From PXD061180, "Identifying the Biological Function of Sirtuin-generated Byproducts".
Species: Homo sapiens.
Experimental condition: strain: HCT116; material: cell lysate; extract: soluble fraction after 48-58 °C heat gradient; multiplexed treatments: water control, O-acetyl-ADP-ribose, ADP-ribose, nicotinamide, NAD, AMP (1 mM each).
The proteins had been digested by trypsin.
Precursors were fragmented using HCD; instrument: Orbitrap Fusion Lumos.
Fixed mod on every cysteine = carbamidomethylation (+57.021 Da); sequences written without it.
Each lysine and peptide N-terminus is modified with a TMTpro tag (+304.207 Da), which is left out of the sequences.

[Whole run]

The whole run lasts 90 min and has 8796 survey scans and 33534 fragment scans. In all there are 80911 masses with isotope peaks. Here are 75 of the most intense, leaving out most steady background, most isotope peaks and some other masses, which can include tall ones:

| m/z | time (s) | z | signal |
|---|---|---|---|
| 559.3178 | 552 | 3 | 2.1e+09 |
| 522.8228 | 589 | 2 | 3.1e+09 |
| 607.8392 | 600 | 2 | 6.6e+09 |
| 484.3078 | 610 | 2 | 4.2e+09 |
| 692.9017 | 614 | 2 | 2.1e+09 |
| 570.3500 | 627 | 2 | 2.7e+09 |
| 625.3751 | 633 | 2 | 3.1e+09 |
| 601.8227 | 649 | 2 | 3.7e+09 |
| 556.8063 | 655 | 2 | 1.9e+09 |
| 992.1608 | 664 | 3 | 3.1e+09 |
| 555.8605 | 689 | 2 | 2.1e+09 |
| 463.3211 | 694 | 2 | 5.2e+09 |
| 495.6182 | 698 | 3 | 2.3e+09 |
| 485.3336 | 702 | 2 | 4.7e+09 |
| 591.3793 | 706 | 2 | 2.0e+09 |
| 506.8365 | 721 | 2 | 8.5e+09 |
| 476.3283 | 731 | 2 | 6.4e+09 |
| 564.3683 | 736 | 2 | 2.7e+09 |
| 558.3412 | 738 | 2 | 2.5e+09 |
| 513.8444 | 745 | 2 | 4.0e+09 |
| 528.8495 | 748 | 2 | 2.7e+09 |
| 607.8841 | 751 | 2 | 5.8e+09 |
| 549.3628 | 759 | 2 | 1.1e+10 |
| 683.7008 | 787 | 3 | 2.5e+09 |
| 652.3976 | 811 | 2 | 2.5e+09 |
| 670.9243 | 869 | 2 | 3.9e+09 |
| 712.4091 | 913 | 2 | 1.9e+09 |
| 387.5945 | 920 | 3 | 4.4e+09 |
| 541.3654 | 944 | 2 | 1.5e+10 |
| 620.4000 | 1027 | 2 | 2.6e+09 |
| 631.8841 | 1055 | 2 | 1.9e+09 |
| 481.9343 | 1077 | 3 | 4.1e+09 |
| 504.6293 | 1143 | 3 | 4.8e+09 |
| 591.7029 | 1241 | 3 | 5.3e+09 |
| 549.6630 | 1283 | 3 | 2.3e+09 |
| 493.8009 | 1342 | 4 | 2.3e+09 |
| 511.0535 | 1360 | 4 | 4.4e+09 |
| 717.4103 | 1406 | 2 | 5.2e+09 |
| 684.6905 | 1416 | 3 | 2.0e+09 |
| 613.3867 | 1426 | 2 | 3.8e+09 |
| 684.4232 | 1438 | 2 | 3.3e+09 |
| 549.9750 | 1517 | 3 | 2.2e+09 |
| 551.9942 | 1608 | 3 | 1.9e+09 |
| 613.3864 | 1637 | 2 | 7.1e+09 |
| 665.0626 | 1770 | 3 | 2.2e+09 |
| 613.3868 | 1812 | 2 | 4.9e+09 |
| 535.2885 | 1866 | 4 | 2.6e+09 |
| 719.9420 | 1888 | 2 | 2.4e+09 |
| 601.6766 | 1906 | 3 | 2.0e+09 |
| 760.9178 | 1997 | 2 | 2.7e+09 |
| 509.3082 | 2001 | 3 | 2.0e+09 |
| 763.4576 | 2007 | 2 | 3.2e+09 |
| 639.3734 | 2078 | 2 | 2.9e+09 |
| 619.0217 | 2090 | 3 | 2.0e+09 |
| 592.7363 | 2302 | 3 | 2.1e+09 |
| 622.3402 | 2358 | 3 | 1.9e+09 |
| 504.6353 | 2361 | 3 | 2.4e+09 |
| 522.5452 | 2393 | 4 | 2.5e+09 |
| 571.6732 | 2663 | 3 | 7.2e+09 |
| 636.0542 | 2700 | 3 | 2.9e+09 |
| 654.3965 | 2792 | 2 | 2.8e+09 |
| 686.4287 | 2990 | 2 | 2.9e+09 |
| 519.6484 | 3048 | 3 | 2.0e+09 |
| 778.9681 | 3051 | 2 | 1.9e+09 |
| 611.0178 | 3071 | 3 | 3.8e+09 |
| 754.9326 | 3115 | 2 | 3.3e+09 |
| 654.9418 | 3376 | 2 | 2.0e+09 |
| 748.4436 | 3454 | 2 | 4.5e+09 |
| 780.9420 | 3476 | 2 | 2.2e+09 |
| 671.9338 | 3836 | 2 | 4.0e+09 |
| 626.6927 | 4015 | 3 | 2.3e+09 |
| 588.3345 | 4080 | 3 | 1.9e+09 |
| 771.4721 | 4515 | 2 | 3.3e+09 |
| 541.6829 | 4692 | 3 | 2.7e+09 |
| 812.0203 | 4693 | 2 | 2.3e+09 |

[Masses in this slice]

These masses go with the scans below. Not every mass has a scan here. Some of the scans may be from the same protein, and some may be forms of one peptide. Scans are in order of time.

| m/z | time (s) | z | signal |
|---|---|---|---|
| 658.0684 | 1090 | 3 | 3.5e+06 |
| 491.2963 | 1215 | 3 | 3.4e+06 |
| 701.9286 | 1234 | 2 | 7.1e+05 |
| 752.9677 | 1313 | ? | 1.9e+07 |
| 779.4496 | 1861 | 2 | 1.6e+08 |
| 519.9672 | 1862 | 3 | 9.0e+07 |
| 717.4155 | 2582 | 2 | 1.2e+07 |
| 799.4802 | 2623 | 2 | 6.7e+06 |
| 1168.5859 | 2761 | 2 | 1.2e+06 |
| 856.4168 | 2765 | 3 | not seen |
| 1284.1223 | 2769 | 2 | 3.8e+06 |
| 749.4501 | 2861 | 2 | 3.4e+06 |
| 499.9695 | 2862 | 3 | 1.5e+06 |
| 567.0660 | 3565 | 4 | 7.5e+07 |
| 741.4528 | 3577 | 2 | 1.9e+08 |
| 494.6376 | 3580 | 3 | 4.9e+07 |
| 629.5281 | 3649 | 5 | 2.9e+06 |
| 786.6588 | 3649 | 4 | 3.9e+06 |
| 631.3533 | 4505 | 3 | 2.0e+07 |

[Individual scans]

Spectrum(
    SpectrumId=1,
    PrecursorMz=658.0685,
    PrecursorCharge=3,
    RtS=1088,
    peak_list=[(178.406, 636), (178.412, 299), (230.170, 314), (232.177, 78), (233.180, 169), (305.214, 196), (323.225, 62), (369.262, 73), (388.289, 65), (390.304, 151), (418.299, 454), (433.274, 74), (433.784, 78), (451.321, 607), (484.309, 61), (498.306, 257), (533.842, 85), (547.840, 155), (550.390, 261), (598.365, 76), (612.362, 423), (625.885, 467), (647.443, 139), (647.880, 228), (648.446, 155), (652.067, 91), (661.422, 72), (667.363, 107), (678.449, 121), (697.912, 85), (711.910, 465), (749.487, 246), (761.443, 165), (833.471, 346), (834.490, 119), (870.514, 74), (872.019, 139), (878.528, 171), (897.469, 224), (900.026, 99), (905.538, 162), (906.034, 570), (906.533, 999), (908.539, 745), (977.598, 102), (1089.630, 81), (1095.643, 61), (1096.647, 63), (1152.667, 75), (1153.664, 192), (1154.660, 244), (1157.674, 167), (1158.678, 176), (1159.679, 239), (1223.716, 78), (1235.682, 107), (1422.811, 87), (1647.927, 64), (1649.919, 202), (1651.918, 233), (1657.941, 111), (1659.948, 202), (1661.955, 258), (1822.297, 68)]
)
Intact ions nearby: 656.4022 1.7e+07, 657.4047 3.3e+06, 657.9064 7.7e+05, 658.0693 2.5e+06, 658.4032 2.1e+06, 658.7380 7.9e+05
Proposed peptides: {"KEEVEAQVK": "99%"}
Protein: Isoform 1 of Putative E3 ubiquitin-protein ligase UNKL (UNKL, Q9H9P5-1) (or a close relative)
Marked peaks: 451.321 -> y1; 711.910 -> b7++; 612.362 -> b5++; 550.390 -> y2; 498.306 -> b3++; 749.487 -> y4; 647.880 -> b6++; 305.214 -> cleaved tag; 878.528 -> y5; 761.443 -> b8++; 547.840 -> b4++; 678.449 -> y3; 1235.682 -> y8; 977.598 -> y6; 652.067 -> p-H2O+++; 1422.811 -> b7; 433.784 -> b2++; 1223.716 -> b5; 369.262 -> b1++; 661.422 -> y3-NH3

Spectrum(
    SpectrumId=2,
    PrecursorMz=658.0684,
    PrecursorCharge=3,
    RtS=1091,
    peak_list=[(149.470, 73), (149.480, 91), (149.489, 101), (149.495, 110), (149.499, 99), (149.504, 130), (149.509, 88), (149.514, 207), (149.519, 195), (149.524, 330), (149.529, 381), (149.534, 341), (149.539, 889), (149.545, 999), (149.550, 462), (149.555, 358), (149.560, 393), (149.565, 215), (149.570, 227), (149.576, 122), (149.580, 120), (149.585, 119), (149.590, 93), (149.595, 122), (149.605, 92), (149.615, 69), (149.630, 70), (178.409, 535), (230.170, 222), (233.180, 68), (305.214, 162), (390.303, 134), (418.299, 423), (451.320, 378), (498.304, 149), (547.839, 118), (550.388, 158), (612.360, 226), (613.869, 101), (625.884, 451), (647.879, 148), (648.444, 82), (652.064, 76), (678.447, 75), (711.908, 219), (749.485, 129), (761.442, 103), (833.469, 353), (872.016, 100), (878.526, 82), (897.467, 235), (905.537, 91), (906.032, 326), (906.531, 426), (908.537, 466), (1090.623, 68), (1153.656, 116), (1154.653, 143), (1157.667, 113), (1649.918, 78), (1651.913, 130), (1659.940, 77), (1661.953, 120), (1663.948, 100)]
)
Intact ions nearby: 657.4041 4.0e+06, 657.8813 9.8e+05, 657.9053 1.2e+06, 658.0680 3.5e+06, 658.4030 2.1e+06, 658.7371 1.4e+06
The same precursor as scan 1 and at about the same time. The peaks in common include scan 1's b6++, b7++, b8++, y1, y2, y3, y4 and y5.
Proposed peptides: {"KEEVEAQVK": "90%"}
Protein: Isoform 1 of Putative E3 ubiquitin-protein ligase UNKL (UNKL, Q9H9P5-1) (or a close relative)
Marked peaks: 451.320 -> y1; 612.360 -> b5++; 711.908 -> b7++; 305.214 -> cleaved tag; 550.388 -> y2; 498.304 -> b3++; 647.879 -> b6++; 749.485 -> y4; 547.839 -> b4++; 761.442 -> b8++; 878.526 -> y5; 652.064 -> p-H2O+++; 678.447 -> y3

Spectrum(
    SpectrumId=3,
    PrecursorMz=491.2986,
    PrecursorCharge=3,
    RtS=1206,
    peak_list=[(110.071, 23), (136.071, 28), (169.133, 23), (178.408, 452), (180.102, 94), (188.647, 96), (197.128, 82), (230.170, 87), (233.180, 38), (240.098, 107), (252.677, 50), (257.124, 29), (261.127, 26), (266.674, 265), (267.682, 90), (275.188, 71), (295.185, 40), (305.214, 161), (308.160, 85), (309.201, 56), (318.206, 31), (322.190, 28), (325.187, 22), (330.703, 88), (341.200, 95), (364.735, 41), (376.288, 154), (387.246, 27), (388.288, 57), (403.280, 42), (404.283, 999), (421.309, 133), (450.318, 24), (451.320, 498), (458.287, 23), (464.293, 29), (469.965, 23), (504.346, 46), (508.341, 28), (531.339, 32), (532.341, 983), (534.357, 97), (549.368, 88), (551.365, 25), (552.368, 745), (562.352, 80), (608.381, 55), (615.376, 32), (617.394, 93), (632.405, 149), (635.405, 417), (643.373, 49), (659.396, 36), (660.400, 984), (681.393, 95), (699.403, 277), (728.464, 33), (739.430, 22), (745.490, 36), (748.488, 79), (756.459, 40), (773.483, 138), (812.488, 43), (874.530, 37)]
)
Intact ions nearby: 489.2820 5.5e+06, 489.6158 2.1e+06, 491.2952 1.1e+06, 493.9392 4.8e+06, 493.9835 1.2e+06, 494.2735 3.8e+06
Proposed peptides: {"VQQLM[+15.9949]TK": "99%"}
Protein: Eukaryotic translation initiation factor 4 gamma 3 (EIF4G3, O43432)
Marked peaks: 404.283 -> b1; 660.400 -> b3; 532.341 -> b2; 552.368 -> y2; 451.320 -> y1; 635.405 -> y3-CH4SO; 699.403 -> y3; 305.214 -> cleaved tag; 376.288 -> a1; 632.405 -> a3; 773.483 -> b4; 534.357 -> y2-H2O; 681.393 -> y3-H2O; 341.200 -> y3-H2O++; 267.682 -> y2-H2O++; 748.488 -> y4-CH4SO; 643.373 -> b3-NH3; 504.346 -> a2; 812.488 -> y4; 756.459 -> b4-NH3; 745.490 -> a4; 257.124 -> int. QQ; 261.127 -> int. LM[+15.9949]; 469.965 -> p-CH4SO+++

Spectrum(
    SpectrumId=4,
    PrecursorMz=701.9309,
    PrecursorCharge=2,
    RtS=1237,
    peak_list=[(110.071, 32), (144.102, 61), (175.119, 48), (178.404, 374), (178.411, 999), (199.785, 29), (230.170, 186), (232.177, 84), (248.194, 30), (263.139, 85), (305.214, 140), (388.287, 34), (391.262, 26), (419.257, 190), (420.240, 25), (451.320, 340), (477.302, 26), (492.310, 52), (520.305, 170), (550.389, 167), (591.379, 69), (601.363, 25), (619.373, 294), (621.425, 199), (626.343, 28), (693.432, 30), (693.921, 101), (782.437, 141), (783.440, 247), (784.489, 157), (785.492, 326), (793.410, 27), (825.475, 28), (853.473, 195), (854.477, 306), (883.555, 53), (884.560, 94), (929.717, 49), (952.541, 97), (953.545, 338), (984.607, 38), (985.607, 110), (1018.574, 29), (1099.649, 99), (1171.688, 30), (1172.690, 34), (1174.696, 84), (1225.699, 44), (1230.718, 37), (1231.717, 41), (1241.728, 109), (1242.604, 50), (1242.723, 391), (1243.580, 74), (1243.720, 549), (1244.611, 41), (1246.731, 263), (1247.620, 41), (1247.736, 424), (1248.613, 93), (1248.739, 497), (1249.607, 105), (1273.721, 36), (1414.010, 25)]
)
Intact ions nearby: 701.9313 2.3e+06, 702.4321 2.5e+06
Proposed peptides: {"NTVYAVK": "99%"}
Protein: Interleukin-1 receptor-associated kinase 1 (IRAK1, P51617)
Marked peaks: 451.320 -> y1; 619.373 -> b3; 621.425 -> y3; 853.473 -> b5; 419.257 -> b1; 520.305 -> b2; 550.389 -> y2; 784.489 -> y4; 782.437 -> b4; 305.214 -> cleaved tag; 952.541 -> b6; 591.379 -> a3; 883.555 -> y5; 492.310 -> a2; 984.607 -> y6; 825.475 -> a5; 391.262 -> a1; 601.363 -> b3-H2O

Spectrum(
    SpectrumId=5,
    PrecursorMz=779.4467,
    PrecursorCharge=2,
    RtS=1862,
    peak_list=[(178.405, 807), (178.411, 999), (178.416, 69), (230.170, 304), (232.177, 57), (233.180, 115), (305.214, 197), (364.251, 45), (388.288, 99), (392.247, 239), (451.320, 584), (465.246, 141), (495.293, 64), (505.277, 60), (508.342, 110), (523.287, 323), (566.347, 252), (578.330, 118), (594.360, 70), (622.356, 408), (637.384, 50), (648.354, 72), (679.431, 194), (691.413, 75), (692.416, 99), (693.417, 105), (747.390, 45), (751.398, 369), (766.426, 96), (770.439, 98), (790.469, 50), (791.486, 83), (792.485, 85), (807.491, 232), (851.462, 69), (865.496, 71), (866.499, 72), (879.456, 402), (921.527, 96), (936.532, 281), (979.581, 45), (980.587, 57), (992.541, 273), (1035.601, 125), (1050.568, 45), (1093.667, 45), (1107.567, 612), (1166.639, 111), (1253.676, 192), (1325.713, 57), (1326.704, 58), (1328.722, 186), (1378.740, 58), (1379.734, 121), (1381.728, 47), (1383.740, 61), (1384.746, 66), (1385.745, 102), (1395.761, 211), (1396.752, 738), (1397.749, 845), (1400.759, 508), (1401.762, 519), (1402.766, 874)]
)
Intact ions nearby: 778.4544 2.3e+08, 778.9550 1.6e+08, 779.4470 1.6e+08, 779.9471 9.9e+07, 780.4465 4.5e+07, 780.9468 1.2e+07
Proposed peptides: {"SMVEQLDK": "99%"}
Protein: BRCA2 and CDKN1A-interacting protein (BCCIP, Q9P287)
Marked peaks: 1107.567 -> b7; 451.320 -> y1; 622.356 -> b3; 879.456 -> b5; 751.398 -> b4; 523.287 -> b2; 936.532 -> y5; 992.541 -> b6; 566.347 -> y2; 392.247 -> b1; 807.491 -> y4; 305.214 -> cleaved tag; 679.431 -> y3; 1035.601 -> y6; 1166.639 -> y7; 770.439 -> p-H2O++; 594.360 -> a3; 851.462 -> a5; 495.293 -> a2; 505.277 -> b2-H2O; 790.469 -> y4-NH3; 364.251 -> a1

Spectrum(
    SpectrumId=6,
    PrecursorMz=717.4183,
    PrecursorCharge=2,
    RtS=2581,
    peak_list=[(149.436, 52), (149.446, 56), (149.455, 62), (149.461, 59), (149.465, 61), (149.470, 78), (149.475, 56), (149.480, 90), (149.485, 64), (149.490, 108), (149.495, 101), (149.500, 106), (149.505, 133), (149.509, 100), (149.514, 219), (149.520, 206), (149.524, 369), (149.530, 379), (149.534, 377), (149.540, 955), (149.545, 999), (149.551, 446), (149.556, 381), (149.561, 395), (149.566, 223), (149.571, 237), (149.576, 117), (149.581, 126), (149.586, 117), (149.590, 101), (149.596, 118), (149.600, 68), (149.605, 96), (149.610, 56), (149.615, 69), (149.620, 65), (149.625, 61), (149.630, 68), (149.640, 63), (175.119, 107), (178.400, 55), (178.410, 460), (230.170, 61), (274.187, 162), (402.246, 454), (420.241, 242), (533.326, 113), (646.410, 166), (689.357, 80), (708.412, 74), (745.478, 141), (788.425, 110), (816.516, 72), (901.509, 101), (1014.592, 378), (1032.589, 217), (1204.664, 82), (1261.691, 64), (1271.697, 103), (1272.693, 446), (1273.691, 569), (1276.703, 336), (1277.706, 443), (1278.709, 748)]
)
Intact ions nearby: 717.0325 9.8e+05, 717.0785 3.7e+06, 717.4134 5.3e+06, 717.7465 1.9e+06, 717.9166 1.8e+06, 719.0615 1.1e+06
Proposed peptides: {"DILVATDVAGR": "99%"}
Protein: Probable ATP-dependent RNA helicase DDX23 (DDX23, Q9BUQ8)
Marked peaks: 402.246 -> y4; 1014.592 -> y10; 420.241 -> b1; 1032.589 -> b7; 646.410 -> b3; 745.478 -> b4; 533.326 -> b2; 788.425 -> y8; 175.119 -> y1; 901.509 -> y9; 689.357 -> y7; 708.412 -> p-H2O++; 816.516 -> b5

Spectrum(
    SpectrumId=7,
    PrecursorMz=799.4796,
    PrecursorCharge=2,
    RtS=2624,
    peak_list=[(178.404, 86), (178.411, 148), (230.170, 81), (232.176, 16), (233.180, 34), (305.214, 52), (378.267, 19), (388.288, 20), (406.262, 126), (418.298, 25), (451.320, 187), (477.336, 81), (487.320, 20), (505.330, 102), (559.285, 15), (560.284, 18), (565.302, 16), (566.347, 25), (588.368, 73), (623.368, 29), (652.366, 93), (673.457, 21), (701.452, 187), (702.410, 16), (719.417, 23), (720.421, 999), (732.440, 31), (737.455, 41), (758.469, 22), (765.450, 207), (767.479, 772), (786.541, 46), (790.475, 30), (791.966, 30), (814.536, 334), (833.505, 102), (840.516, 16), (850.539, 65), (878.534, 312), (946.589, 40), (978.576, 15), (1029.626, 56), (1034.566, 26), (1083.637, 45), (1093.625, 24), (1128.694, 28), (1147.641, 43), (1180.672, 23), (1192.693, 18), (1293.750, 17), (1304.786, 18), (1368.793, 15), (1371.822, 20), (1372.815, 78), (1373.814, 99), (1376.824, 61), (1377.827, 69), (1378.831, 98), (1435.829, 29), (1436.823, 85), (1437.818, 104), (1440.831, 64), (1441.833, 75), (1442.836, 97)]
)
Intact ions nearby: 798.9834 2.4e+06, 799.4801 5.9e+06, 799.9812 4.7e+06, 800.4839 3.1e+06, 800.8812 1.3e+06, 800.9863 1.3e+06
Proposed peptides: {"TVM[+15.9949]LIPGDK": "99%"}
Protein: BRCA2 and CDKN1A-interacting protein (BCCIP, Q9P287)
Marked peaks: 720.421 -> y4; 767.479 -> p-CH4SO++; 814.536 -> b5-CH4SO; 878.534 -> b5; 765.450 -> b4; 701.452 -> b4-CH4SO; 451.320 -> y1; 406.262 -> b1; 833.505 -> y5; 505.330 -> b2; 652.366 -> b3; 477.336 -> a2; 588.368 -> b3-CH4SO; 850.539 -> a5; 1029.626 -> y7-CH4SO; 305.214 -> cleaved tag; 1083.637 -> b8-CH4SO; 1147.641 -> b8; 737.455 -> a4; 946.589 -> y6; 790.475 -> p-H2O++; 623.368 -> y3; 1128.694 -> y8-CH4SO; 566.347 -> y2; 1093.625 -> y7; 487.320 -> b2-H2O; 378.267 -> a1; 1192.693 -> y8; 702.410 -> y4-H2O

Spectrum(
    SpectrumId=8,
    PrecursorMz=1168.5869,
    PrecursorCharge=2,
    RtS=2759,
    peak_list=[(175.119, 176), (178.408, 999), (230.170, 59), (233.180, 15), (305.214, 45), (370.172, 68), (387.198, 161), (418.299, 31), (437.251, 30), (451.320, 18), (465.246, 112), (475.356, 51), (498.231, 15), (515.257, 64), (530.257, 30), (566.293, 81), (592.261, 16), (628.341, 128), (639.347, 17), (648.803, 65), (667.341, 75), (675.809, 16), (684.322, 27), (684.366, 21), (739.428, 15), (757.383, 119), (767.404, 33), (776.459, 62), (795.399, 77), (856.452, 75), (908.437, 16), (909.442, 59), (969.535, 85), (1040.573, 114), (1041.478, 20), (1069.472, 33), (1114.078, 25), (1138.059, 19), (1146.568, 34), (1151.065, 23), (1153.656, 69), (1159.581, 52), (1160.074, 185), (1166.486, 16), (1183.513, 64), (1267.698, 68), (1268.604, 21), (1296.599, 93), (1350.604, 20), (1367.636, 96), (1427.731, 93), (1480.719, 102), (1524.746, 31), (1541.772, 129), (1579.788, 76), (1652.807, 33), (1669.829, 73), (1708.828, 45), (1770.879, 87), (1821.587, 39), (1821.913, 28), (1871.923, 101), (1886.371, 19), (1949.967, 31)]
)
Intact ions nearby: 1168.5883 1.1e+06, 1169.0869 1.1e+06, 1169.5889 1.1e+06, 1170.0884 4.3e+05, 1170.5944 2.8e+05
Proposed peptides: {"CTTQNCNLALVELQPDR": "99%"}
Protein: Kunitz-type protease inhibitor 1 (SPINT1, O43278)
Marked peaks: 1160.074 -> p-NH3++; 175.119 -> y1; 387.198 -> y3; 1541.772 -> y13; 628.341 -> y5; 757.383 -> y6; 1040.573 -> y9; 465.246 -> b1; 1480.719 -> b10; 1871.923 -> y16; 1367.636 -> b9; 1427.731 -> y12; 1296.599 -> b8; 1770.879 -> y15; 969.535 -> y8; 566.293 -> b2; 795.399 -> b4; 1579.788 -> b11; 856.452 -> y7; 667.341 -> b3; 1669.829 -> y14; 1153.656 -> y10; 370.172 -> y3-NH3; 1267.698 -> y11; 515.257 -> y4; 1183.513 -> b7; 909.442 -> b5; 1159.581 -> p-H2O++; 305.214 -> cleaved tag; 1708.828 -> b12; 767.404 -> a4; 1069.472 -> b6; 1652.807 -> y14-NH3; 1524.746 -> y13-NH3; 1949.967 -> b14; 437.251 -> a1; 1821.913 -> b13; 1268.604 -> a8; 1350.604 -> b9-NH3; 1041.478 -> a6; 639.347 -> a3; 1166.486 -> b7-NH3; 498.231 -> y4-NH3

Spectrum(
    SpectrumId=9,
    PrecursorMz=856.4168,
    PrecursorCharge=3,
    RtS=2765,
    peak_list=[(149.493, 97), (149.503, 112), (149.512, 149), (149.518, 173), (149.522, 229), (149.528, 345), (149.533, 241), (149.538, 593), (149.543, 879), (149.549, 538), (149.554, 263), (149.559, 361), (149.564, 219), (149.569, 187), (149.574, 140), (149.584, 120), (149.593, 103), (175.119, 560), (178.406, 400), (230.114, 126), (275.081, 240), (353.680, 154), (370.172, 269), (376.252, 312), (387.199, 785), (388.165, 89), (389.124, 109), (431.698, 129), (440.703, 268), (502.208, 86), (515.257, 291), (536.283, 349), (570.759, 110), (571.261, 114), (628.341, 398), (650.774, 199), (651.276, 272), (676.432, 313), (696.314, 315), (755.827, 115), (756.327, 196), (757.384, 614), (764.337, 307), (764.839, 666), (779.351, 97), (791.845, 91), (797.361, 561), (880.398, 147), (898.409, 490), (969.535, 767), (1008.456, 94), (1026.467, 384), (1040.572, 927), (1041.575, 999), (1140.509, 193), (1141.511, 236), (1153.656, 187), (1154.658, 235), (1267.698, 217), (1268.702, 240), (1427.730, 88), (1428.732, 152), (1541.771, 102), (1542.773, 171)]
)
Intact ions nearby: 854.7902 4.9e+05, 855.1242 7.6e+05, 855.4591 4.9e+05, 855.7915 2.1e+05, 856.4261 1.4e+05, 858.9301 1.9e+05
Relative to scan 8, this peptide measures about 231.07 Da heavier. The peaks in common include that scan's y5, y6, y8, y9, y10, y11, y12 and y13. Moved by the same mass: scan 8's b1 to 696.314 (b3 here), b2 to 797.361 (b4 here), b3 to 898.409 (b5 here), b4 to 1026.467 (b6 here), b5 to 1140.509 (b7 here).
Proposed peptides: {"ACCTTQNCNLALVELQPDR": "99%"}
Protein: Kunitz-type protease inhibitor 1 (SPINT1, O43278)
Marked peaks: 1041.575 -> y9 isotope; 1040.572 -> y9; 387.199 -> y3; 969.535 -> y8; 757.384 -> y6; 797.361 -> b4; 175.119 -> y1; 898.409 -> b5; 628.341 -> y5; 1026.467 -> b6; 536.283 -> b2; 696.314 -> b3; 376.252 -> b1; 515.257 -> y4; 370.172 -> y3-NH3; 1268.702 -> y11 isotope; 275.081 -> int. NC; 1141.511 -> b7 isotope; 1154.658 -> y10 isotope; 1267.698 -> y11; 1140.509 -> b7; 1153.656 -> y10; 1542.773 -> y13 isotope; 1428.732 -> y12 isotope; 880.398 -> b5-H2O; 230.114 -> int. TQ; 389.124 -> int. NCN; 1541.771 -> y13; 779.351 -> b4-H2O; 1008.456 -> b6-H2O; 388.165 -> int. CNL; 1427.730 -> y12; 502.208 -> int. NCNL

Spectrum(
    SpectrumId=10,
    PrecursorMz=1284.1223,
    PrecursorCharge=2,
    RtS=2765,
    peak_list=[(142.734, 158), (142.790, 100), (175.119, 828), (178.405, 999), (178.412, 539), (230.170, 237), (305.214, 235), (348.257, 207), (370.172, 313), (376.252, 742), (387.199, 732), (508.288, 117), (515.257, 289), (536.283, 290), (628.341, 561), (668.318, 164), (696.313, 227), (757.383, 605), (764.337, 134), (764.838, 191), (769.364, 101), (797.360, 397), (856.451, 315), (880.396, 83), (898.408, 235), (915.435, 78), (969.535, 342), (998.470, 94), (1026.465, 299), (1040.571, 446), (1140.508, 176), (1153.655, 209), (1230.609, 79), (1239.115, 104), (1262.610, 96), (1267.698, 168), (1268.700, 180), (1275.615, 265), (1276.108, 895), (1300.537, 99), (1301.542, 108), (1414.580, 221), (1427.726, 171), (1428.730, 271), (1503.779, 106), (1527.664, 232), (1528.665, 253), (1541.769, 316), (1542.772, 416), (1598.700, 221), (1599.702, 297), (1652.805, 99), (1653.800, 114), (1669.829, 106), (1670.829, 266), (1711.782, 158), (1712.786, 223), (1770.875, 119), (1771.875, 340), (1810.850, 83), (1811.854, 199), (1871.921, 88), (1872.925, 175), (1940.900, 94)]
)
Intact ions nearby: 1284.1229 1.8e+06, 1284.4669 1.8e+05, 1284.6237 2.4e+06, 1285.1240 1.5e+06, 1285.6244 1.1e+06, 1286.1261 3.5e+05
Same neutral mass as scan 9, at another charge and at about the same time. Shared peaks include scan 9's y5, y6, y8, y9, y10, y11, y12 and y13.
Proposed peptides: {"ACCTTQNCNLALVELQPDR": "99%"}
Protein: Kunitz-type protease inhibitor 1 (SPINT1, O43278)
Marked peaks: 175.119 -> y1; 376.252 -> b1; 387.199 -> y3; 757.383 -> y6; 628.341 -> y5; 1040.571 -> y9; 1542.772 -> y13 isotope; 797.360 -> b4; 969.535 -> y8; 1541.769 -> y13; 856.451 -> y7; 370.172 -> y3-NH3; 1026.465 -> b6; 1599.702 -> b11 isotope; 536.283 -> b2; 515.257 -> y4; 1428.730 -> y12 isotope; 1275.615 -> p-NH3++; 1528.665 -> b10 isotope; 305.214 -> cleaved tag; 898.408 -> b5; 1527.664 -> b10; 696.313 -> b3; 1712.786 -> b12 isotope; 1598.700 -> b11; 1414.580 -> b9; 1153.655 -> y10; 348.257 -> a1; 1268.700 -> y11 isotope; 1140.508 -> b7; 1872.925 -> y16 isotope; 1427.726 -> y12; 1267.698 -> y11; 668.318 -> a3; 1711.782 -> b12; 1770.875 -> y15; 508.288 -> a2; 1653.800 -> y14-NH3 isotope; 1301.542 -> b8 isotope; 1669.829 -> y14; 769.364 -> a4; 1300.537 -> b8; 1652.805 -> y14-NH3; 998.470 -> a6; 1871.921 -> y16; 880.396 -> b5-H2O; 1810.850 -> b13

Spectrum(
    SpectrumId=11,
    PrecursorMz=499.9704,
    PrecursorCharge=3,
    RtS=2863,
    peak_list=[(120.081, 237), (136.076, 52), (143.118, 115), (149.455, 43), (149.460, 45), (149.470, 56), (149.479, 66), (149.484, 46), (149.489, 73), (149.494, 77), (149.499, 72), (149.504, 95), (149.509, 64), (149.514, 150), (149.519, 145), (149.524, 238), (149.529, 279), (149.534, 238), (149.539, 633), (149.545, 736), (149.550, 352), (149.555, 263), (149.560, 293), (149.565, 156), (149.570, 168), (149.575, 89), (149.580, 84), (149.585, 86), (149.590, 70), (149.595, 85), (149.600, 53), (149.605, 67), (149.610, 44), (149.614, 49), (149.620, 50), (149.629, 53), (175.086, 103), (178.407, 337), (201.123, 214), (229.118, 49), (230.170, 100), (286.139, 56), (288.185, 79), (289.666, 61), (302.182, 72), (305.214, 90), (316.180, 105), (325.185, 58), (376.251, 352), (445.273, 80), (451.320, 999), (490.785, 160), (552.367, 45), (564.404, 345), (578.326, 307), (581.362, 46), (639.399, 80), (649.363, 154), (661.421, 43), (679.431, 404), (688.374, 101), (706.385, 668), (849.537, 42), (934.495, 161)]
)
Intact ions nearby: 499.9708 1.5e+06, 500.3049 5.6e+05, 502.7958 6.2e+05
Proposed peptides: {"AW[+15.9949]AGIDLK": "90%"}
Protein: Kunitz-type protease inhibitor 1 (SPINT1, O43278)
Marked peaks: 451.320 -> y1; 706.385 -> b4; 679.431 -> y3; 376.251 -> b1; 564.404 -> y2; 578.326 -> b2; 934.495 -> b6; 649.363 -> b3; 688.374 -> b4-H2O; 305.214 -> cleaved tag; 286.139 -> int. GID; 661.421 -> y3-H2O; 849.537 -> y5

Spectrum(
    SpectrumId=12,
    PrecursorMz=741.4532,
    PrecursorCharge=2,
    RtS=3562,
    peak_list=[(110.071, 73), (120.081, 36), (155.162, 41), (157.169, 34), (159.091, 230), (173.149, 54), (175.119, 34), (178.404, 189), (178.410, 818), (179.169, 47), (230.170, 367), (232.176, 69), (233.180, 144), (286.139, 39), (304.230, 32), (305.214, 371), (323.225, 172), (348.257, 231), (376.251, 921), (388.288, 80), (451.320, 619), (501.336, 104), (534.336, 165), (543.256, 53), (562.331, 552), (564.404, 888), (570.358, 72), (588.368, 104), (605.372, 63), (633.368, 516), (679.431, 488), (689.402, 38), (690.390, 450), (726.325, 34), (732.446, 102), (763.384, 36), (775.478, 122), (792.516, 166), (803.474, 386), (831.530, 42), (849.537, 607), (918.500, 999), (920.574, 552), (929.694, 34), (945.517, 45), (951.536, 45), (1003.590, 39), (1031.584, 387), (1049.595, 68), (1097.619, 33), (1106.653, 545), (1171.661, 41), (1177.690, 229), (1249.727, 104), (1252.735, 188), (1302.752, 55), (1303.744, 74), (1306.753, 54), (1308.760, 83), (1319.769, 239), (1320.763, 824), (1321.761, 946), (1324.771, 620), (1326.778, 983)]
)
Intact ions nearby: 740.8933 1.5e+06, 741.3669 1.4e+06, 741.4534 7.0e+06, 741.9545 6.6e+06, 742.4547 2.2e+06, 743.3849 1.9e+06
Compared with scan 11, the neutral mass is about 16.00 Da lighter. The peaks in common include that scan's b1, y1, y2, y3 and y5. Moved by the same mass: scan 11's b2 to 562.331, b3 to 633.368, b4 to 690.390, b6 to 918.500.
Proposed peptides: {"AWAGIDLK": "99%"}
Protein: Kunitz-type protease inhibitor 1 (SPINT1, O43278)
Marked peaks: 918.500 -> b6; 376.251 -> b1; 564.404 -> y2; 451.320 -> y1; 849.537 -> y5; 562.331 -> b2; 920.574 -> y6; 1106.653 -> y7; 633.368 -> b3; 679.431 -> y3; 690.390 -> b4; 1031.584 -> b7; 803.474 -> b5; 305.214 -> cleaved tag; 348.257 -> a1; 159.091 -> immonium W; 792.516 -> y4; 534.336 -> a2; 775.478 -> a5; 732.446 -> p-H2O++; 605.372 -> a3; 831.530 -> y5-H2O; 286.139 -> int. GID; 1003.590 -> a7

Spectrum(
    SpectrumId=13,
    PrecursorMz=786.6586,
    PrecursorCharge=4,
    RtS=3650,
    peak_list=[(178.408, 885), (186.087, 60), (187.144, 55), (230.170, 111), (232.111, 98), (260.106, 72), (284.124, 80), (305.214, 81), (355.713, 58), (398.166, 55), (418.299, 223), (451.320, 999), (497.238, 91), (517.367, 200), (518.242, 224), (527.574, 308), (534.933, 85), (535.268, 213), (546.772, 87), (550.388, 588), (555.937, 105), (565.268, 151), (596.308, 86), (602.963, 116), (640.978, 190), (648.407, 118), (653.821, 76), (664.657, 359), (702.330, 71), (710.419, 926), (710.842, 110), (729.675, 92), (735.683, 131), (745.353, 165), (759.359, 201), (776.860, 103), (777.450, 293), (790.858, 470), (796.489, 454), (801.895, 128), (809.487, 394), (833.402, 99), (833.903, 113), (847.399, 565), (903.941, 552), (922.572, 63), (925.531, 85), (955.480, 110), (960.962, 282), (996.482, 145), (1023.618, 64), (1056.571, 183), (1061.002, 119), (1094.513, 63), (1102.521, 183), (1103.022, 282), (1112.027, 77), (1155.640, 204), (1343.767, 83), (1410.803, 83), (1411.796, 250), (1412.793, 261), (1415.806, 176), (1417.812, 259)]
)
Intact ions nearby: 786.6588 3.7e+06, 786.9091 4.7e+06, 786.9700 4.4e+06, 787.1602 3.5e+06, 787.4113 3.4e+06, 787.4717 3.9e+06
Proposed peptides: {"DDSHPVHVDNCILNAETLVCVK": "99%"}
Protein: Prolyl 3-hydroxylase 1 (P3H1, Q32P28)
Marked peaks: 451.320 -> y1; 710.419 -> y3; 550.388 -> y2; 847.399 -> b12++; 903.941 -> b13++; 790.858 -> b11++; 809.487 -> y4; 664.657 -> b15+++; 527.574 -> b11+++; 960.962 -> b14++; 1103.022 -> b17-NH3++; 535.268 -> b2; 759.359 -> b4; 640.978 -> b14+++; 1102.521 -> b17-H2O++; 565.268 -> b12+++; 996.482 -> b15++; 1061.002 -> b16++; 602.963 -> b13+++; 710.842 -> b10++; 955.480 -> b6; 232.111 -> int. VC-CO; 546.772 -> b7++; 596.308 -> b8++; 305.214 -> cleaved tag; 653.821 -> b9++; 260.106 -> int. VC; 702.330 -> b10-NH3++; 1023.618 -> y6; 922.572 -> y5; 186.087 -> int. NA; 355.713 -> y3++

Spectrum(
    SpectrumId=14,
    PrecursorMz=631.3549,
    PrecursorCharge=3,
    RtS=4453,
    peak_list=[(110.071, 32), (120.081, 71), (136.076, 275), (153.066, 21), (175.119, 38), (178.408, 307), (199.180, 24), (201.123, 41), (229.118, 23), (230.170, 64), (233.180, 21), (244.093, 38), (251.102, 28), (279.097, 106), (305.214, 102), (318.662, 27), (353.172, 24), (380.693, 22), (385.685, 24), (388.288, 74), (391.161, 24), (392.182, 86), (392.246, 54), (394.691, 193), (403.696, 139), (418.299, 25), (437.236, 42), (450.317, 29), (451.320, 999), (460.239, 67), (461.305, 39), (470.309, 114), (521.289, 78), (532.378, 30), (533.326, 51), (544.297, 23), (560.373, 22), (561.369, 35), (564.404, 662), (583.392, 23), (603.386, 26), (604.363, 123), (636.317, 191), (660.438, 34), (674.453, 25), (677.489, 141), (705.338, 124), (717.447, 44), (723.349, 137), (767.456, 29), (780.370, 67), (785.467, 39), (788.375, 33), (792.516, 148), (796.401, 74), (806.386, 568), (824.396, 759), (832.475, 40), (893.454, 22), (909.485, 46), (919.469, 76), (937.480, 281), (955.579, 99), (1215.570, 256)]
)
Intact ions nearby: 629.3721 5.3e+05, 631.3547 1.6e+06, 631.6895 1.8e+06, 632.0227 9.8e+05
Proposed peptides: {"SEDSTIYDLLK": "99%"}
Protein: Rho guanine nucleotide exchange factor 10 (ARHGEF10, O15013)
Marked peaks: 451.320 -> y1; 824.396 -> b5; 564.404 -> y2; 806.386 -> b5-H2O; 937.480 -> b6; 136.076 -> immonium Y; 1215.570 -> b8; 636.317 -> b3; 792.516 -> y4; 677.489 -> y3; 723.349 -> b4; 705.338 -> b4-H2O; 279.097 -> int. YD; 305.214 -> cleaved tag; 955.579 -> y5; 392.182 -> int. IYD; 521.289 -> b2; 919.469 -> b6-H2O; 796.401 -> a5; 392.246 -> b1; 909.485 -> a6; 201.123 -> int. DL-CO; 251.102 -> int. YD-CO; 229.118 -> int. DL

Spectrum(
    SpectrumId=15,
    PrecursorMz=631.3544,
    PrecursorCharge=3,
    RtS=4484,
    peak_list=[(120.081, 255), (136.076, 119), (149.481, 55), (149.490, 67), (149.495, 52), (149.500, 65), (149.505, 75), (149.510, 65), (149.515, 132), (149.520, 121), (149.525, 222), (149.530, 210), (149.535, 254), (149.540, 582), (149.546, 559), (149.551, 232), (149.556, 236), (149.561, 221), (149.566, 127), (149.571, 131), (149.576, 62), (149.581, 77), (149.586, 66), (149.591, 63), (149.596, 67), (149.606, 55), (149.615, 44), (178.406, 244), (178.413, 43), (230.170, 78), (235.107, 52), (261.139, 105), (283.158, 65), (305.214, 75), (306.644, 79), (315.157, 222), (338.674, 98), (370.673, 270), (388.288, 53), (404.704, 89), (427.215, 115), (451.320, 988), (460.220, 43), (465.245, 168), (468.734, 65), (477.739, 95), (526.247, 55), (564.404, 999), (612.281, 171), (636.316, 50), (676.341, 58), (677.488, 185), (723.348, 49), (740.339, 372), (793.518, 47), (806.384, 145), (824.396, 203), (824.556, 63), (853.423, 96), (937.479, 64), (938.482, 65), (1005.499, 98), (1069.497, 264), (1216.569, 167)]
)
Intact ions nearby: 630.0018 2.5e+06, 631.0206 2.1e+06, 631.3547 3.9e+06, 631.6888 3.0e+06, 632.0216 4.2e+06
The same precursor as scan 14. Recurring here: that scan's b3, b4, b5, b6, y1, y2 and y3.
Proposed peptides: {"SEDSTIYDLLK": "99%"}
Protein: Rho guanine nucleotide exchange factor 10 (ARHGEF10, O15013)
Marked peaks: 564.404 -> y2; 451.320 -> y1; 824.396 -> b5; 677.488 -> y3; 806.384 -> b5-H2O; 136.076 -> immonium Y; 305.214 -> cleaved tag; 938.482 -> b6 isotope; 937.479 -> b6; 636.316 -> b3; 723.348 -> b4

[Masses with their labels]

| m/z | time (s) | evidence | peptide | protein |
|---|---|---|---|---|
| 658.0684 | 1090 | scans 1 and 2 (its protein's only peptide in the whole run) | KEEVEAQVK | UNKL (or a close relative) (rests on one peptide) |
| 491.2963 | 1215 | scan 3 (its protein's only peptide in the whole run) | VQQLM[+15.9949]TK | EIF4G3 (rests on one peptide) |
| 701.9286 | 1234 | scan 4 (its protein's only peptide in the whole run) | NTVYAVK | IRAK1 (rests on one peptide) |
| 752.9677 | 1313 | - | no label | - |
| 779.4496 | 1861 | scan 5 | SMVEQLDK | BCCIP |
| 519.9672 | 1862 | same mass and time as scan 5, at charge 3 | SMVEQLDK | BCCIP |
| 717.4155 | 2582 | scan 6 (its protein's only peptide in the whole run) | DILVATDVAGR | DDX23 (rests on one peptide) |
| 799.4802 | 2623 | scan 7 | TVM[+15.9949]LIPGDK | BCCIP |
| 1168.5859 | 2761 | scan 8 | CTTQNCNLALVELQPDR | SPINT1 |
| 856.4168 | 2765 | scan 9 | ACCTTQNCNLALVELQPDR | SPINT1 |
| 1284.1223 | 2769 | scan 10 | ACCTTQNCNLALVELQPDR | SPINT1 |
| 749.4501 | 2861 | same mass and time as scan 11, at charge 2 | AW[+15.9949]AGIDLK | SPINT1 |
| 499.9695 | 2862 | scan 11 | AW[+15.9949]AGIDLK | SPINT1 |
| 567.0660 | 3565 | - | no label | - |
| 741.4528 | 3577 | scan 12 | AWAGIDLK | SPINT1 |
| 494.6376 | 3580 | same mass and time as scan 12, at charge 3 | AWAGIDLK | SPINT1 |
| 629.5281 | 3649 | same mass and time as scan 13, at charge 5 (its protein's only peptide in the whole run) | DDSHPVHVDNCILNAETLVCVK | P3H1 (rests on one peptide) |
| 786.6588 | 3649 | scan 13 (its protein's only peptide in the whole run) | DDSHPVHVDNCILNAETLVCVK | P3H1 (rests on one peptide) |
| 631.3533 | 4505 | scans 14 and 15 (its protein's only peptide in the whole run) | SEDSTIYDLLK | ARHGEF10 (rests on one peptide) |

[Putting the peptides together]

- Scans 5 and 7: 2 peptides of BRCA2 and CDKN1A-interacting protein (BCCIP, Q9P287). These scans cover residues 160-167 and 292-300 of its 314 residues.
- Scans 8, 9, 10, 11 and 12: 3 peptides of Kunitz-type protease inhibitor 1 (SPINT1, O43278). These scans cover residues 90-108 and 165-172 of its 529 residues.